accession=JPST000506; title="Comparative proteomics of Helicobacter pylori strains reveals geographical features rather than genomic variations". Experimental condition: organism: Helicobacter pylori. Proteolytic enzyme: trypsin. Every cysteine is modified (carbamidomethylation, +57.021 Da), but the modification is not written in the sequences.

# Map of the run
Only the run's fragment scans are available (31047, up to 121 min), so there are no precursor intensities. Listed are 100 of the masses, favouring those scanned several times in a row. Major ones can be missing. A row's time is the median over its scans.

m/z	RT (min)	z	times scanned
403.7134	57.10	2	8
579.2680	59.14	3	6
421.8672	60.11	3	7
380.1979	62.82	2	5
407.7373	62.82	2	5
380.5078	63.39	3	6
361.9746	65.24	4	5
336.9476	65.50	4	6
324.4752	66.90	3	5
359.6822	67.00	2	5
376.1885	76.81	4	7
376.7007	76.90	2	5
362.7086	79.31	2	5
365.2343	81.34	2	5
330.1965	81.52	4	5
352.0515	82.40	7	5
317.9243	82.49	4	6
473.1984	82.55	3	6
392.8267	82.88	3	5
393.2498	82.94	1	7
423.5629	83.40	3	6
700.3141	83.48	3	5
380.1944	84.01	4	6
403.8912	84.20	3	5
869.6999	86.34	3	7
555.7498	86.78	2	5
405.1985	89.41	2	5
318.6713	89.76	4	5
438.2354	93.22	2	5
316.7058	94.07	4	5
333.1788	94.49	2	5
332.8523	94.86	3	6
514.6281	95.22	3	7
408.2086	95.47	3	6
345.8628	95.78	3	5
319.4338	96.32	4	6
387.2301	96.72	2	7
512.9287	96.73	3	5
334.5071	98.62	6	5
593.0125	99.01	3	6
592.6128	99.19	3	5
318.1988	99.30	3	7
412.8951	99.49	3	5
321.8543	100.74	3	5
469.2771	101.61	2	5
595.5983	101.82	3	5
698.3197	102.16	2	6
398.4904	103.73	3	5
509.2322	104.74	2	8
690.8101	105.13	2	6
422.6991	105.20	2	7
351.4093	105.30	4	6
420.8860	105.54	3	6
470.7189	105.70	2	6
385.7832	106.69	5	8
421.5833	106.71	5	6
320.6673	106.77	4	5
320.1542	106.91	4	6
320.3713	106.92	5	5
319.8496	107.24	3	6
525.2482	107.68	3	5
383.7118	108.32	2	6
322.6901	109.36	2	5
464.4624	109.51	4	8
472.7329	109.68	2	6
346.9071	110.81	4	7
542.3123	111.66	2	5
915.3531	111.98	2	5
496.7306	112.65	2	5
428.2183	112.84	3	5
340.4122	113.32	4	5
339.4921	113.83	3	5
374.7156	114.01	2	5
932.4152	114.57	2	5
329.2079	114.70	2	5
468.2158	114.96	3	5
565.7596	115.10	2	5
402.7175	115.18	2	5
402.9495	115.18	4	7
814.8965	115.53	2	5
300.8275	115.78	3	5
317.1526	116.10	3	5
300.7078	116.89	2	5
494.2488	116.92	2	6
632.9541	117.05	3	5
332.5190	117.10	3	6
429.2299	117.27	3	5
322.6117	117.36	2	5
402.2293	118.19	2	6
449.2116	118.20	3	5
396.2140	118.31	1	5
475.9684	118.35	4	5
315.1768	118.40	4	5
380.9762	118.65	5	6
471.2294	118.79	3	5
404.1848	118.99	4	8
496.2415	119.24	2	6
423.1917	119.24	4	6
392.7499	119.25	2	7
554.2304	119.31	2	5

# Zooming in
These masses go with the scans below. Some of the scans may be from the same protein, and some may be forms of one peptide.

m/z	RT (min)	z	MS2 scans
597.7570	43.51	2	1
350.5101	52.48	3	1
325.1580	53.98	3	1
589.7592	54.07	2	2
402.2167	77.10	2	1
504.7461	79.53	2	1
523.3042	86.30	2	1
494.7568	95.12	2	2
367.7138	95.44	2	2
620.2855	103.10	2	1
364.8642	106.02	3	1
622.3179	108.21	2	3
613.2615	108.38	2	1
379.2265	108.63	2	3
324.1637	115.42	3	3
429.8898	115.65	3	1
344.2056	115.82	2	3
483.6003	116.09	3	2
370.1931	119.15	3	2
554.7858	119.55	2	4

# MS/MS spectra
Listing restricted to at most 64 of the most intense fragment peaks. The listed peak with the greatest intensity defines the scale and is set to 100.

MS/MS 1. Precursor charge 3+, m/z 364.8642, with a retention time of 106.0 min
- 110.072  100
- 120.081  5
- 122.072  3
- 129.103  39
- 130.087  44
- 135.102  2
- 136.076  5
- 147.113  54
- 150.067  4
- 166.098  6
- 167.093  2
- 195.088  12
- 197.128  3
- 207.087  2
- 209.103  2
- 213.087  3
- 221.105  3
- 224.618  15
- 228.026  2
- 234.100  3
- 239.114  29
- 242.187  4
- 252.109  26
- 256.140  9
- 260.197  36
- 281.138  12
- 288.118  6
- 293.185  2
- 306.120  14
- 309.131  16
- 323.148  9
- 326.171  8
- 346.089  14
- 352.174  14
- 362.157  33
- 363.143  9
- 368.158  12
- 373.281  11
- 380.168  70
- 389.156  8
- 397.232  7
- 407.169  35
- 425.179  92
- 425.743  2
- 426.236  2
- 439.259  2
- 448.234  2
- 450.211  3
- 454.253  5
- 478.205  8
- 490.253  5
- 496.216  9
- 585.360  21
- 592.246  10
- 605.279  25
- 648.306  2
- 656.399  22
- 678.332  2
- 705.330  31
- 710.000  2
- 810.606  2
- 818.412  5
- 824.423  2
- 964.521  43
Peak identities: 110.072 [imm(H)] | 129.103 [y1-H2O] | 130.087 [y1-NH3] | 147.113 [y1] | 242.187 [y2-H2O] | 252.109 [internal GGH] | 260.197 [y2] | 293.185 [y5(2+)] | 309.131 [internal GGGH] | 323.148 [internal GGHA] | 326.171 [internal PDI] | 373.281 [y3] | 397.232 [y7(2+)] | 425.743 [y8(2+)] | 454.253 [y9(2+)] | 585.360 [y5] | 605.279 [b8] | 656.399 [y6] | 964.521 [y10]
Matches:
#1 GAGGGHAPDIIK 99%
Source protein: Urease subunit beta (ureB, P69996)

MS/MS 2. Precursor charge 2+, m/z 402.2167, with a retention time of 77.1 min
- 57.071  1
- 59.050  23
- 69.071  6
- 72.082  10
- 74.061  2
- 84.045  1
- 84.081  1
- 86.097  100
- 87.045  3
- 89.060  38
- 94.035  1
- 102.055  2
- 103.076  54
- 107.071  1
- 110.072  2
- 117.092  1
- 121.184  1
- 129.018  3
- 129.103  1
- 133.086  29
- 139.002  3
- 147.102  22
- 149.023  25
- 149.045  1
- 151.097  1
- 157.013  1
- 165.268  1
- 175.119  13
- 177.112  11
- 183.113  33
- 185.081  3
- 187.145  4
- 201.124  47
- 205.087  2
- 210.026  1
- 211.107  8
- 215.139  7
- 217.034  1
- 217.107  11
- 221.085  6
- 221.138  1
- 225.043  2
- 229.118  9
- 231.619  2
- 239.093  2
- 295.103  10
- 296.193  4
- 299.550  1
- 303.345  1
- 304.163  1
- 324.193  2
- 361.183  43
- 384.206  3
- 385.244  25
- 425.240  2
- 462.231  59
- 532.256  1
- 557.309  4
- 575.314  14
Peak identities: 72.082 [imm(V)] | 74.061 [imm(T)] | 84.045 [imm(E-H2O)] | 86.097 [imm(L/I)] | 102.055 [a1] | 175.119 [y1] | 187.145 [internal IT-CO] | 201.124 [a2] | 211.107 [b2-H2O] | 215.139 [internal IT] | 229.118 [b2] | 231.619 [y4(2+)] | 304.163 [y2] | 324.193 [b3-H2O] | 361.183 [y3] | 425.240 [b4-H2O] | 462.231 [y4] | 557.309 [y5-H2O] | 575.314 [y5]
Matches:
#1 EVITGER 98%
Source protein: ATP-dependent zinc metalloprotease FtsH (ftsH, P71408)

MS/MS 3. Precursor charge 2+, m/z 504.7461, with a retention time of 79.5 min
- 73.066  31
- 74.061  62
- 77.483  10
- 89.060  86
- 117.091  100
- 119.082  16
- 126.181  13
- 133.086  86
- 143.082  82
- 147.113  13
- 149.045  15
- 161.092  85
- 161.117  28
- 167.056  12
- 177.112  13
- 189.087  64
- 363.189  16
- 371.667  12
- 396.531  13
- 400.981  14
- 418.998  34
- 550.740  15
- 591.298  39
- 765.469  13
Peak identities: 74.061 [a1] | 147.113 [y1] | 161.092 [a2] | 189.087 [b2] | 363.189 [y3] | 591.298 [y5]
Matches:
#1 TSTQDLTDK 98%
Source protein: a variant or close relative of Flagellar motor switch protein FliG (fliG, O25119)

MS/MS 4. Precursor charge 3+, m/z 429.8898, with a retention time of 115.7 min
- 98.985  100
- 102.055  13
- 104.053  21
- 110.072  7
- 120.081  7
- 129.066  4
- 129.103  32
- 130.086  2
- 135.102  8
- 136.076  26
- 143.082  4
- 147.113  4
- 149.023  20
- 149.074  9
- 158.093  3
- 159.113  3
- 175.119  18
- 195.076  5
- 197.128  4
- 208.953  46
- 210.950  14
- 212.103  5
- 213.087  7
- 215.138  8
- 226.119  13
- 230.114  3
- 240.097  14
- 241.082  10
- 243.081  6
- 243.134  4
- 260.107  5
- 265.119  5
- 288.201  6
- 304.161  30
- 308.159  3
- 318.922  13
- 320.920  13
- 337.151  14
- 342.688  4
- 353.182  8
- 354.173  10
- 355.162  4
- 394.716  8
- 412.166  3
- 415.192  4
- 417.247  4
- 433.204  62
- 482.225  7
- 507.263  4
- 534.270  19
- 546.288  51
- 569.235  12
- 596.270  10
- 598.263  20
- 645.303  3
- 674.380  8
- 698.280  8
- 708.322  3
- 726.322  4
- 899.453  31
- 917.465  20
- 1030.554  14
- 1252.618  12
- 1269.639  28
Peak identities: 102.055 [imm(E)] | 158.093 [y1-NH3] | 175.119 [y1] | 230.114 [a2] | 240.097 [b2-H2O] | 241.082 [b2-NH3] | 304.161 [y2] | 353.182 [b3-H2O] | 394.716 [y6(2+)] | 415.192 [y3-H2O] | 433.204 [y3] | 482.225 [b4-H2O] | 507.263 [y8-NH3(2+)] | 546.288 [y4] | 596.270 [b5-H2O] | 674.380 [y5] | 899.453 [y7-H2O] | 917.465 [y7] | 1030.554 [y8]
Matches:
#1 QEIENKIEER 99%
Source protein: Cysteine--tRNA ligase (cysS, A0A7K1P206)

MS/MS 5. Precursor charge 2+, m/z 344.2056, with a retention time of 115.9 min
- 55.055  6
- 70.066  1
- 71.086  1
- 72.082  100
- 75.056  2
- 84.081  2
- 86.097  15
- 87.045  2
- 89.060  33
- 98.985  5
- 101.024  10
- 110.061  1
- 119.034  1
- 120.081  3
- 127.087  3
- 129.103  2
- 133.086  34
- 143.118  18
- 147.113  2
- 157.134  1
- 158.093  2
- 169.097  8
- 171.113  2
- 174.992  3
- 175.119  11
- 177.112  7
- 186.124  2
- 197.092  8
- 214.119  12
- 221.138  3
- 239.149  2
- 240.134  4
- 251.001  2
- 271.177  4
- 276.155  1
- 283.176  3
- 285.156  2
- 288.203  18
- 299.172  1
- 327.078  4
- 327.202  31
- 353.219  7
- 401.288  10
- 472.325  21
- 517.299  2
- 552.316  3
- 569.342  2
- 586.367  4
Peak identities: 84.081 [imm(K-NH3)] | 86.097 [imm(L/I)] | 129.103 [y1-H2O] | 143.118 [a2] | 147.113 [y1] | 171.113 [b2] | 271.177 [a4] | 276.155 [y2] | 299.172 [b4] | 517.299 [y5]
Matches:
#1 GIAGLEK 90%
Source protein: ATP-dependent zinc metalloprotease FtsH (ftsH, P71408)

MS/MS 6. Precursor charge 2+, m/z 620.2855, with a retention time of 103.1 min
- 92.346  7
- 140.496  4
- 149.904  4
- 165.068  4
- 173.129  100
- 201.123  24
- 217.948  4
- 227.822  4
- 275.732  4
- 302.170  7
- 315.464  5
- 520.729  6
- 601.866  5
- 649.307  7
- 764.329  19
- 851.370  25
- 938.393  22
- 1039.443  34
Peak identities: 173.129 [a2] | 201.123 [b2] | 302.170 [b3] | 649.307 [y6] | 764.329 [y7] | 851.370 [y8] | 938.393 [y9] | 1039.443 [y10]
Matches:
#1 SITSSDSQAMGR 90%
Source protein: Urease subunit beta (ureB, P69996)

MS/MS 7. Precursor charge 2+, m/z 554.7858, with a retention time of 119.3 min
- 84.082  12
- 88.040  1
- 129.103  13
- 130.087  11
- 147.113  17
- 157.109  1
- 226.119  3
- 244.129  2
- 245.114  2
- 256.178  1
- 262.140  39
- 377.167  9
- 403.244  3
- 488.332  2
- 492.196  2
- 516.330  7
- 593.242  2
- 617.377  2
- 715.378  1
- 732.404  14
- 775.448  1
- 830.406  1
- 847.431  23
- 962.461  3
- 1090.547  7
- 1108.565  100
Peak identities: 84.082 [imm(K-NH3)] | 88.040 [imm(D)] | 129.103 [y1-H2O] | 130.087 [y1-NH3] | 147.113 [y1] | 244.129 [y2-H2O] | 245.114 [y2-NH3] | 256.178 [b2] | 262.140 [y2] | 377.167 [y3] | 403.244 [b3] | 488.332 [a4] | 492.196 [y4] | 516.330 [b4] | 593.242 [y5] | 617.377 [b5] | 715.378 [b6-NH3] | 732.404 [b6] | 830.406 [b7-NH3] | 847.431 [b7] | 962.461 [b8] | 1108.565 [precursor]
Matches:
#1 RVFITDDDK 99%
Source protein: Chaperone protein HtpG (htpG, P56116)

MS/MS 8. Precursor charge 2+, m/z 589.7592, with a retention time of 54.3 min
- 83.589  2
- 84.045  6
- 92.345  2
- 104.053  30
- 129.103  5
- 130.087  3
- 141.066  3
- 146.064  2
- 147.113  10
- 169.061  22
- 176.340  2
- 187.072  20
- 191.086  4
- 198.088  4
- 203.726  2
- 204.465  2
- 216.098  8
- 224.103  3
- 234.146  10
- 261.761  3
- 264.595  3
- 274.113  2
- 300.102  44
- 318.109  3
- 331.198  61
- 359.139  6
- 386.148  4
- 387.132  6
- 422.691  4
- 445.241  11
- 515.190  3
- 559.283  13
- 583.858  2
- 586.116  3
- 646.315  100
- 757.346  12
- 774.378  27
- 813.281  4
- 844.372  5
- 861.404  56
Peak identities: 84.045 [imm(E-H2O)] | 104.053 [imm(M)] | 129.103 [y1-H2O] | 130.087 [y1-NH3] | 147.113 [y1] | 169.061 [b2-H2O] | 187.072 [b2] | 198.088 [internal SQ-H2O] | 216.098 [internal SQ] | 234.146 [y2] | 300.102 [b3-H2O] | 318.109 [b3] | 331.198 [y3] | 387.132 [b4-H2O] | 422.691 [y8-NH3(2+)] | 445.241 [y4] | 515.190 [b5-H2O] | 559.283 [y5] | 646.315 [y6] | 757.346 [y7-NH3] | 774.378 [y7] | 844.372 [y8-NH3] | 861.404 [y8]
Matches:
#1 EGMSQSNNPSK 99%
Source protein: Urease subunit beta (ureB, P69996)

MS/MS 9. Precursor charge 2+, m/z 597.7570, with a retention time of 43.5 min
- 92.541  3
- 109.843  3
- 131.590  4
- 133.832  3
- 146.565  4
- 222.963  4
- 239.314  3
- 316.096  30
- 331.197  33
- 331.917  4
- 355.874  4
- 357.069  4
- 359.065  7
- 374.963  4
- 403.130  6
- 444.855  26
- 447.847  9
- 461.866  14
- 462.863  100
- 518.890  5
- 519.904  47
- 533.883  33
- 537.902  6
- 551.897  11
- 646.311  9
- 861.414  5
Against scan 8, this peptide measures about 16.00 Da heavier. Recurring here: scan 8's y3, y6 and y8.
Peak identities: 316.096 [b3-H2O] | 331.197 [y3] | 403.130 [b4-H2O] | 646.311 [y6] | 861.414 [y8]
Matches:
#1 EGM(+15.99)SQSNNPSK 90%
Source protein: Urease subunit beta (ureB, P69996)

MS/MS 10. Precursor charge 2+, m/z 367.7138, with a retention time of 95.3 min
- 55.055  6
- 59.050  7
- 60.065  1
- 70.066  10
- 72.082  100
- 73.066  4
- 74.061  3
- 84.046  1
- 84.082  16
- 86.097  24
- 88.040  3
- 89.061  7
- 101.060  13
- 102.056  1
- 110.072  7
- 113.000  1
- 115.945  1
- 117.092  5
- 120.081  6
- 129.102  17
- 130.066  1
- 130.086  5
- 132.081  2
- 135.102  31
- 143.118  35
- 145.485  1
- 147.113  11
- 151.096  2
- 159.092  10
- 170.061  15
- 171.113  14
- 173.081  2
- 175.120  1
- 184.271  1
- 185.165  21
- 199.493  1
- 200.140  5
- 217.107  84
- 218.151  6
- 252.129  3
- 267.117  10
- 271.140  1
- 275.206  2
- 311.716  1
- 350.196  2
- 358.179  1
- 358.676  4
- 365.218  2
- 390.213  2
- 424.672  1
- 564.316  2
Peak identities: 72.082 [imm(V)] | 84.082 [imm(K-NH3)] | 120.081 [imm(F)] | 129.102 [y1-H2O] | 130.086 [y1-NH3] | 143.118 [a2] | 147.113 [y1] | 171.113 [b2] | 200.140 [y2-H2O] | 218.151 [y2] | 271.140 [internal AAGA] | 365.218 [y3] | 564.316 [y6]
Matches:
#1 VAAGAFAK 95%
Source protein: Chorismate synthase (aroC, P56122)

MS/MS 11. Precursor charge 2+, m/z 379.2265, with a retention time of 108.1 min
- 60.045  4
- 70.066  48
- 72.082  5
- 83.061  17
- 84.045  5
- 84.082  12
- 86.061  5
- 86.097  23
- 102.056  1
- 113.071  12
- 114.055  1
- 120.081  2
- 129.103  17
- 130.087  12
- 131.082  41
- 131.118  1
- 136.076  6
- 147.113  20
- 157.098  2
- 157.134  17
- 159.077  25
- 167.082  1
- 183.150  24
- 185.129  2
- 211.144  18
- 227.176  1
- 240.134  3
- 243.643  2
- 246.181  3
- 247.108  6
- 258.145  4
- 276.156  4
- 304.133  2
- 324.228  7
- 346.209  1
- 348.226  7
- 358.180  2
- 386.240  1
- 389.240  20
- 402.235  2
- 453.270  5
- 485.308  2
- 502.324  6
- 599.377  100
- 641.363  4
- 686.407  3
Peak identities: 60.045 [imm(S)] | 70.066 [imm(P)] | 84.045 [imm(E-H2O)] | 84.082 [imm(K-NH3)] | 86.097 [imm(L/I)] | 102.056 [imm(E)] | 129.103 [y1-H2O] | 130.087 [y1-NH3] | 131.082 [a2] | 147.113 [y1] | 159.077 [b2] | 183.150 [internal PL-CO] | 211.144 [internal PL] | 227.176 [internal LL] | 258.145 [y2-H2O] | 276.156 [y2] | 324.228 [internal PLL] | 389.240 [y3] | 453.270 [internal PLLE] | 502.324 [y4] | 599.377 [y5] | 686.407 [y6]
Matches:
#1 ASPLLEK 50%
#2 ASPILEK 50%
Source protein: Chaperone protein HtpG (htpG, P56116)

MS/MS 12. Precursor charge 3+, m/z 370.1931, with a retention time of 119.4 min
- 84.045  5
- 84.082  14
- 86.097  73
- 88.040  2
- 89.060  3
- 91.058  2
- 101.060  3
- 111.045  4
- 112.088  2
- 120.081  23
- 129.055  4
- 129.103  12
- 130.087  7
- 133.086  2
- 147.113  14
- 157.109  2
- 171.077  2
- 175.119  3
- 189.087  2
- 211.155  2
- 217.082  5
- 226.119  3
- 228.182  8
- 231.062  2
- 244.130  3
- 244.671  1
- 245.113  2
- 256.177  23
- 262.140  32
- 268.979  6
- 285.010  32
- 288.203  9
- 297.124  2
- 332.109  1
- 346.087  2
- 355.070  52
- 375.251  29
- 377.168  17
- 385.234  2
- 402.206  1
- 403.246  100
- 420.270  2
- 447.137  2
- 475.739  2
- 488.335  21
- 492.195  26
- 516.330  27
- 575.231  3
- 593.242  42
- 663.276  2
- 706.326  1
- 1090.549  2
Same neutral mass as scan 7, at another charge and at about the same time. The peaks in common include scan 7's b2, b3, b4, y1, y2, y3, y4 and y5.
Peak identities: 84.082 [imm(K-NH3)] | 86.097 [imm(L/I)] | 88.040 [imm(D)] | 112.088 [imm(R-NH3)] | 120.081 [imm(F)] | 129.103 [y1-H2O] | 130.087 [y1-NH3] | 147.113 [y1] | 189.087 [y3(2+)] | 217.082 [internal TD] | 228.182 [a2] | 231.062 [internal DD] | 244.130 [y2-H2O] | 245.113 [y2-NH3] | 256.177 [b2] | 262.140 [y2] | 297.124 [y5(2+)] | 332.109 [internal TDD] | 346.087 [internal DDD] | 375.251 [a3] | 377.168 [y3] | 385.234 [b3-H2O] | 403.246 [b3] | 447.137 [internal TDDD] | 488.335 [a4] | 492.195 [y4] | 516.330 [b4] | 575.231 [y5-H2O] | 593.242 [y5] | 706.326 [y6]
Matches:
#1 RVFITDDDK 99%
Source protein: Chaperone protein HtpG (htpG, P56116)

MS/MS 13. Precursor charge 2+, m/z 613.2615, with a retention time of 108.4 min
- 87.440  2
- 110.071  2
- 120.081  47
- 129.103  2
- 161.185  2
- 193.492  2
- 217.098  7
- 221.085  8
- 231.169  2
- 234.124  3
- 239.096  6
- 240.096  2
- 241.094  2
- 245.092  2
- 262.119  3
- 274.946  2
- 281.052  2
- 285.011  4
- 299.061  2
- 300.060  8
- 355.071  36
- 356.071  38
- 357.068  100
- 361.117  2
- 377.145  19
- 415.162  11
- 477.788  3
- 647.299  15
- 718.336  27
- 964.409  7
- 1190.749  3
Peak identities: 120.081 [imm(F)] | 129.103 [y1-H2O] | 234.124 [a2] | 245.092 [b2-NH3] | 262.119 [b2] | 361.117 [internal NDM] | 377.145 [b3] | 647.299 [y6] | 718.336 [y7] | 964.409 [y9]
Matches:
#1 FNDMAGNEEAK 90%
Source protein: ATP-dependent zinc metalloprotease FtsH (ftsH, P71408)

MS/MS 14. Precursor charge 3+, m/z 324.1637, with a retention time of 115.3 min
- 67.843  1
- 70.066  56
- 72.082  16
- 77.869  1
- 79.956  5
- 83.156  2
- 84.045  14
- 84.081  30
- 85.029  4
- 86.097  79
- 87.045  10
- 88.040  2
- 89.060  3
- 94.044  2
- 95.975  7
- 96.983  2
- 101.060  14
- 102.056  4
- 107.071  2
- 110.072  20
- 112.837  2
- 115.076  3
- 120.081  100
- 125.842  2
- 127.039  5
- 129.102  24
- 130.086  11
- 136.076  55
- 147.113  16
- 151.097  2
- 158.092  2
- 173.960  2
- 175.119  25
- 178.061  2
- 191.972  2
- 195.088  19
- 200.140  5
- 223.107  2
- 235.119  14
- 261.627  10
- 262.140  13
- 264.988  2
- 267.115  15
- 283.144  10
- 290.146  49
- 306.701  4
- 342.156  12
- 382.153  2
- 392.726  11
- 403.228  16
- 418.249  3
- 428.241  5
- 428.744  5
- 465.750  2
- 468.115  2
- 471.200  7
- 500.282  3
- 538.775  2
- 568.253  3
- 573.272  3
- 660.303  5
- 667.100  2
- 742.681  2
Peak identities: 70.066 [imm(P)] | 84.045 [imm(E-H2O)] | 86.097 [imm(L/I)] | 88.040 [imm(D)] | 102.056 [imm(E)] | 110.072 [imm(H)] | 120.081 [imm(F)] | 158.092 [y1-NH3] | 175.119 [y1] | 195.088 [b2] | 290.146 [y2] | 342.156 [b3] | 403.228 [y3] | 471.200 [b4] | 500.282 [y4] | 568.253 [b5]
Matches:
#1 GHFEPIDR 99%
Source protein: Restriction endonuclease (HG562_01565, A0A0K9MY50)

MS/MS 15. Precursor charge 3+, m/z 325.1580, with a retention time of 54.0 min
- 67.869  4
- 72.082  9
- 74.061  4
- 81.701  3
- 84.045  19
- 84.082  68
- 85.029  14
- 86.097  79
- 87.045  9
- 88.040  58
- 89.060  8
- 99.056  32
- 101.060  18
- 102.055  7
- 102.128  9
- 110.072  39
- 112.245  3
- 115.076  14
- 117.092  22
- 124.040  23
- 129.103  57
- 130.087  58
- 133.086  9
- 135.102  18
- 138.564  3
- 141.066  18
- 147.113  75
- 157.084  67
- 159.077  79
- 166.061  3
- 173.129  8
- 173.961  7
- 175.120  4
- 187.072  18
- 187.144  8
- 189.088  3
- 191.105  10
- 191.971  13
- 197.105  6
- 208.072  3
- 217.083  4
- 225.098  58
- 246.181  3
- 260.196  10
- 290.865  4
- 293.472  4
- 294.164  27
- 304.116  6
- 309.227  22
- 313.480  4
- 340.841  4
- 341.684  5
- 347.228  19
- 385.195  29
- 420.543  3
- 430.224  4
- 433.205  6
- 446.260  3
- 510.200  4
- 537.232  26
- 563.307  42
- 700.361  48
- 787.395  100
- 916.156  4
Peak identities: 74.061 [y1(2+)] | 84.045 [imm(E-H2O)] | 84.082 [imm(K-NH3)] | 86.097 [imm(L/I)] | 88.040 [a1] | 102.055 [imm(E)] | 110.072 [imm(H)] | 129.103 [y1-H2O] | 130.087 [y1-NH3] | 147.113 [y1] | 159.077 [a2] | 187.072 [b2] | 189.088 [internal SE-CO] | 197.105 [internal SH-CO] | 217.083 [internal SE] | 225.098 [internal SH] | 260.196 [y2] | 304.116 [internal SES] | 341.684 [y6-H2O(2+)] | 347.228 [y3] | 385.195 [y7-H2O(2+)] | 563.307 [y5] | 700.361 [y6] | 787.395 [y7]
Matches:
#1 DASHSESLK 99%
Source protein: Chaperone protein HtpG (htpG, P56116)

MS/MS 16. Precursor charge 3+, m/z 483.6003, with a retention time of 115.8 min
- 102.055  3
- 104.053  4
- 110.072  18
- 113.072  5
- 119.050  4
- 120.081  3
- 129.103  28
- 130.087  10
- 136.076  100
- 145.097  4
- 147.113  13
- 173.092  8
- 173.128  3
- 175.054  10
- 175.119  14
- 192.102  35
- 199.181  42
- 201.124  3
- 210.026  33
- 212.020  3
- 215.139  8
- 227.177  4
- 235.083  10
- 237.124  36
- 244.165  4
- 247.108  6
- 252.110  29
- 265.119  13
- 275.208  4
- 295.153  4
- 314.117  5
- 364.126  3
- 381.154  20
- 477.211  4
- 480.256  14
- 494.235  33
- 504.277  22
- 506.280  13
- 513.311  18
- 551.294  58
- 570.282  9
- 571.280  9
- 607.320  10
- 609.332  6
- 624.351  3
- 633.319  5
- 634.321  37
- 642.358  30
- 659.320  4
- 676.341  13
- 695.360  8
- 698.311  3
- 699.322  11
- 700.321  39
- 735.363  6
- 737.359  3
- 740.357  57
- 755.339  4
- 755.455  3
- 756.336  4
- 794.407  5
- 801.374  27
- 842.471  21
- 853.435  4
Peak identities: 102.055 [imm(E)] | 110.072 [imm(H)] | 129.103 [y1-H2O] | 130.087 [y1-NH3] | 147.113 [y1] | 235.083 [b2-NH3] | 252.110 [b2] | 275.208 [y2] | 364.126 [b3-NH3] | 381.154 [b3] | 477.211 [b4-NH3] | 494.235 [b4] | 513.311 [y4] | 607.320 [b5] | 624.351 [y5-H2O] | 642.358 [y5] | 676.341 [b6-H2O] | 842.471 [y7]
Matches:
#1 NHEILSLETHKK 99%
Source protein: Diaminohydroxyphosphoribosylaminopyrimidine deaminase / 5-amino-6-(5-phosphoribosylamino)uracil reductase (A0A6F8EFU3)

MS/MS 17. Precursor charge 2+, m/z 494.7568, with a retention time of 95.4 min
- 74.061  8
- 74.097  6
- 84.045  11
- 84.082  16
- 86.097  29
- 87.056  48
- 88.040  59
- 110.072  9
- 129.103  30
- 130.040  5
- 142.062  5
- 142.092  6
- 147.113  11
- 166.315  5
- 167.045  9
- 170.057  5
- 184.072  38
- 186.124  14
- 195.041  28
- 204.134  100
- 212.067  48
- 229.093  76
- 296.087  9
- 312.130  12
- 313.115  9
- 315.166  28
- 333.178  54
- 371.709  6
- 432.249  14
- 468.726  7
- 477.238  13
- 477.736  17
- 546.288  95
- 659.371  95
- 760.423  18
Peak identities: 74.061 [imm(T)] | 84.045 [imm(E-H2O)] | 84.082 [imm(K-NH3)] | 86.097 [imm(L/I)] | 87.056 [a1] | 129.103 [y1-H2O] | 147.113 [y1] | 186.124 [y2-H2O] | 204.134 [y2] | 212.067 [b2-NH3] | 229.093 [b2] | 312.130 [b3-H2O] | 313.115 [b3-NH3] | 315.166 [y3-H2O] | 333.178 [y3] | 371.709 [y7-H2O(2+)] | 432.249 [y4] | 546.288 [y5] | 659.371 [y6] | 760.423 [y7]
Matches:
#1 NNTLNVEGK 99%
Source protein: Lipoprotein (RGC53_02065, A0A855VLK6)

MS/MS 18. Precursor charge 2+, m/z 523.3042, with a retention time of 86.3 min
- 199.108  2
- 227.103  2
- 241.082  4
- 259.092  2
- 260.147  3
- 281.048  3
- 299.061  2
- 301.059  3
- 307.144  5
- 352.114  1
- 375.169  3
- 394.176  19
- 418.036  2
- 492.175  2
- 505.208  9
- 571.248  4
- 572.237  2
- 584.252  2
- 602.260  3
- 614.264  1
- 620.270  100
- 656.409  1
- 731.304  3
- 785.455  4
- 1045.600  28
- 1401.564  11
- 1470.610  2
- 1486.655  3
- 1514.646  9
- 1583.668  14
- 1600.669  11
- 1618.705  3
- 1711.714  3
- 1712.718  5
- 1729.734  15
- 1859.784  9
Peak identities: 656.409 [b6] | 785.455 [b7] | 1045.600 [precursor]
Matches:
#1 RVSTVLENK 90%
Source protein: Flagellar motor switch protein FliG (fliG, O25119)

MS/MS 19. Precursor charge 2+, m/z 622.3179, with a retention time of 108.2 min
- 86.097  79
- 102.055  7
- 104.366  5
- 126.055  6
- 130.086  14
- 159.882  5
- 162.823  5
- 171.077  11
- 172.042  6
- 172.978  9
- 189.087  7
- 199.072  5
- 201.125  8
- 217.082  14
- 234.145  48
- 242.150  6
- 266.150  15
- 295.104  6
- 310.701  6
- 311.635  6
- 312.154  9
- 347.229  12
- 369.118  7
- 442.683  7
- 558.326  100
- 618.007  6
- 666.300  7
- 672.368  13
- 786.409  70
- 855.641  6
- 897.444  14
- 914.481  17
Peak identities: 86.097 [imm(L/I)] | 102.055 [a1] | 130.086 [y1-NH3] | 189.087 [a2] | 199.072 [b2-H2O] | 201.125 [internal SL] | 217.082 [b2] | 234.145 [y2] | 242.150 [internal LQ] | 312.154 [b3-H2O] | 347.229 [y3] | 558.326 [y5] | 672.368 [y6] | 786.409 [y7] | 897.444 [y8-NH3]
Matches:
#1 ESLQNNPNLSK 99%
Source protein: Hydrogenase/urease maturation factor HypB (hypB, Q9ZKU8)

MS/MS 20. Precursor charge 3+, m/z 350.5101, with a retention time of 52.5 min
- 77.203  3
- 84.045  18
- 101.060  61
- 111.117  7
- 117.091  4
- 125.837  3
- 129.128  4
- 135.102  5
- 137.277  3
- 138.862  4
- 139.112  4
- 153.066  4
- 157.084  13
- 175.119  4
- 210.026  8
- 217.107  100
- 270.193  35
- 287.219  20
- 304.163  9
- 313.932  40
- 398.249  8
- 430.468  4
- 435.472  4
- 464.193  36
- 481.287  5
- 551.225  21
Peak identities: 84.045 [imm(E-H2O)] | 175.119 [y1] | 270.193 [b2] | 304.163 [y2] | 398.249 [b3] | 464.193 [y3] | 481.287 [b4-H2O] | 551.225 [y4]
Matches:
#1 RLQTSCER 99%
Source protein: Branched-chain-amino-acid aminotransferase (ilvE, A0AB74KR46)

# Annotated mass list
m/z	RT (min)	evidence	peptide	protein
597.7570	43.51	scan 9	EGM(+15.99)SQSNNPSK	ureB
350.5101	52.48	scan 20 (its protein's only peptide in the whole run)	RLQTSCER	ilvE (rests on one peptide)
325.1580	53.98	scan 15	DASHSESLK	htpG
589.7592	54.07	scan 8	EGMSQSNNPSK	ureB
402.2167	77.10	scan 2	EVITGER	ftsH
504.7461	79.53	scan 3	TSTQDLTDK	a variant or close relative of fliG
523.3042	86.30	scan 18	RVSTVLENK	fliG
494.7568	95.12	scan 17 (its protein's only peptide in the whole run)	NNTLNVEGK	Lipoprotein (A0A855VLK6) (rests on one peptide)
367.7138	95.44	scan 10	VAAGAFAK	aroC
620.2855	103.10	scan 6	SITSSDSQAMGR	ureB
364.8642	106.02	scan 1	GAGGGHAPDIIK	ureB
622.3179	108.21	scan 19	ESLQNNPNLSK	hypB
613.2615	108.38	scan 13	FNDMAGNEEAK	ftsH
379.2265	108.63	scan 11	ASPLLEK (I or L uncertain)	htpG
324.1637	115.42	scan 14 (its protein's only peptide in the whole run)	GHFEPIDR	Restriction endonuclease (A0A0K9MY50) (rests on one peptide)
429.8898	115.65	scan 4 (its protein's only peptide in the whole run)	QEIENKIEER	cysS (rests on one peptide)
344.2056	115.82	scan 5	GIAGLEK	ftsH
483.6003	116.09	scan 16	NHEILSLETHKK	Diaminohydroxyphosphoribosylaminopyrimidine deaminase / 5-amino-6-(5-phosphoribosylamino)uracil reductase (A0A6F8EFU3)
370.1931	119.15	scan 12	RVFITDDDK	htpG
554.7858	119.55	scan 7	RVFITDDDK	htpG

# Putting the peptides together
- Scans 1, 6, 8 and 9: 3 peptides of Urease subunit beta (ureB, P69996). These scans cover residues 53-63, 277-288 and 357-368 of its 569 residues.
- Scans 2, 5 and 13: 3 peptides of ATP-dependent zinc metalloprotease FtsH (ftsH, P71408). These scans cover residues 169-179, 412-418 and 600-606 of its 632 residues.
- Scans 3 and 18: 2 peptides of Flagellar motor switch protein FliG (fliG, O25119) or of its close relatives.
- Scans 7, 11, 12 and 15: 3 peptides of Chaperone protein HtpG (htpG, P56116). These scans cover residues 308-316, 444-450 and 483-491 of its 621 residues.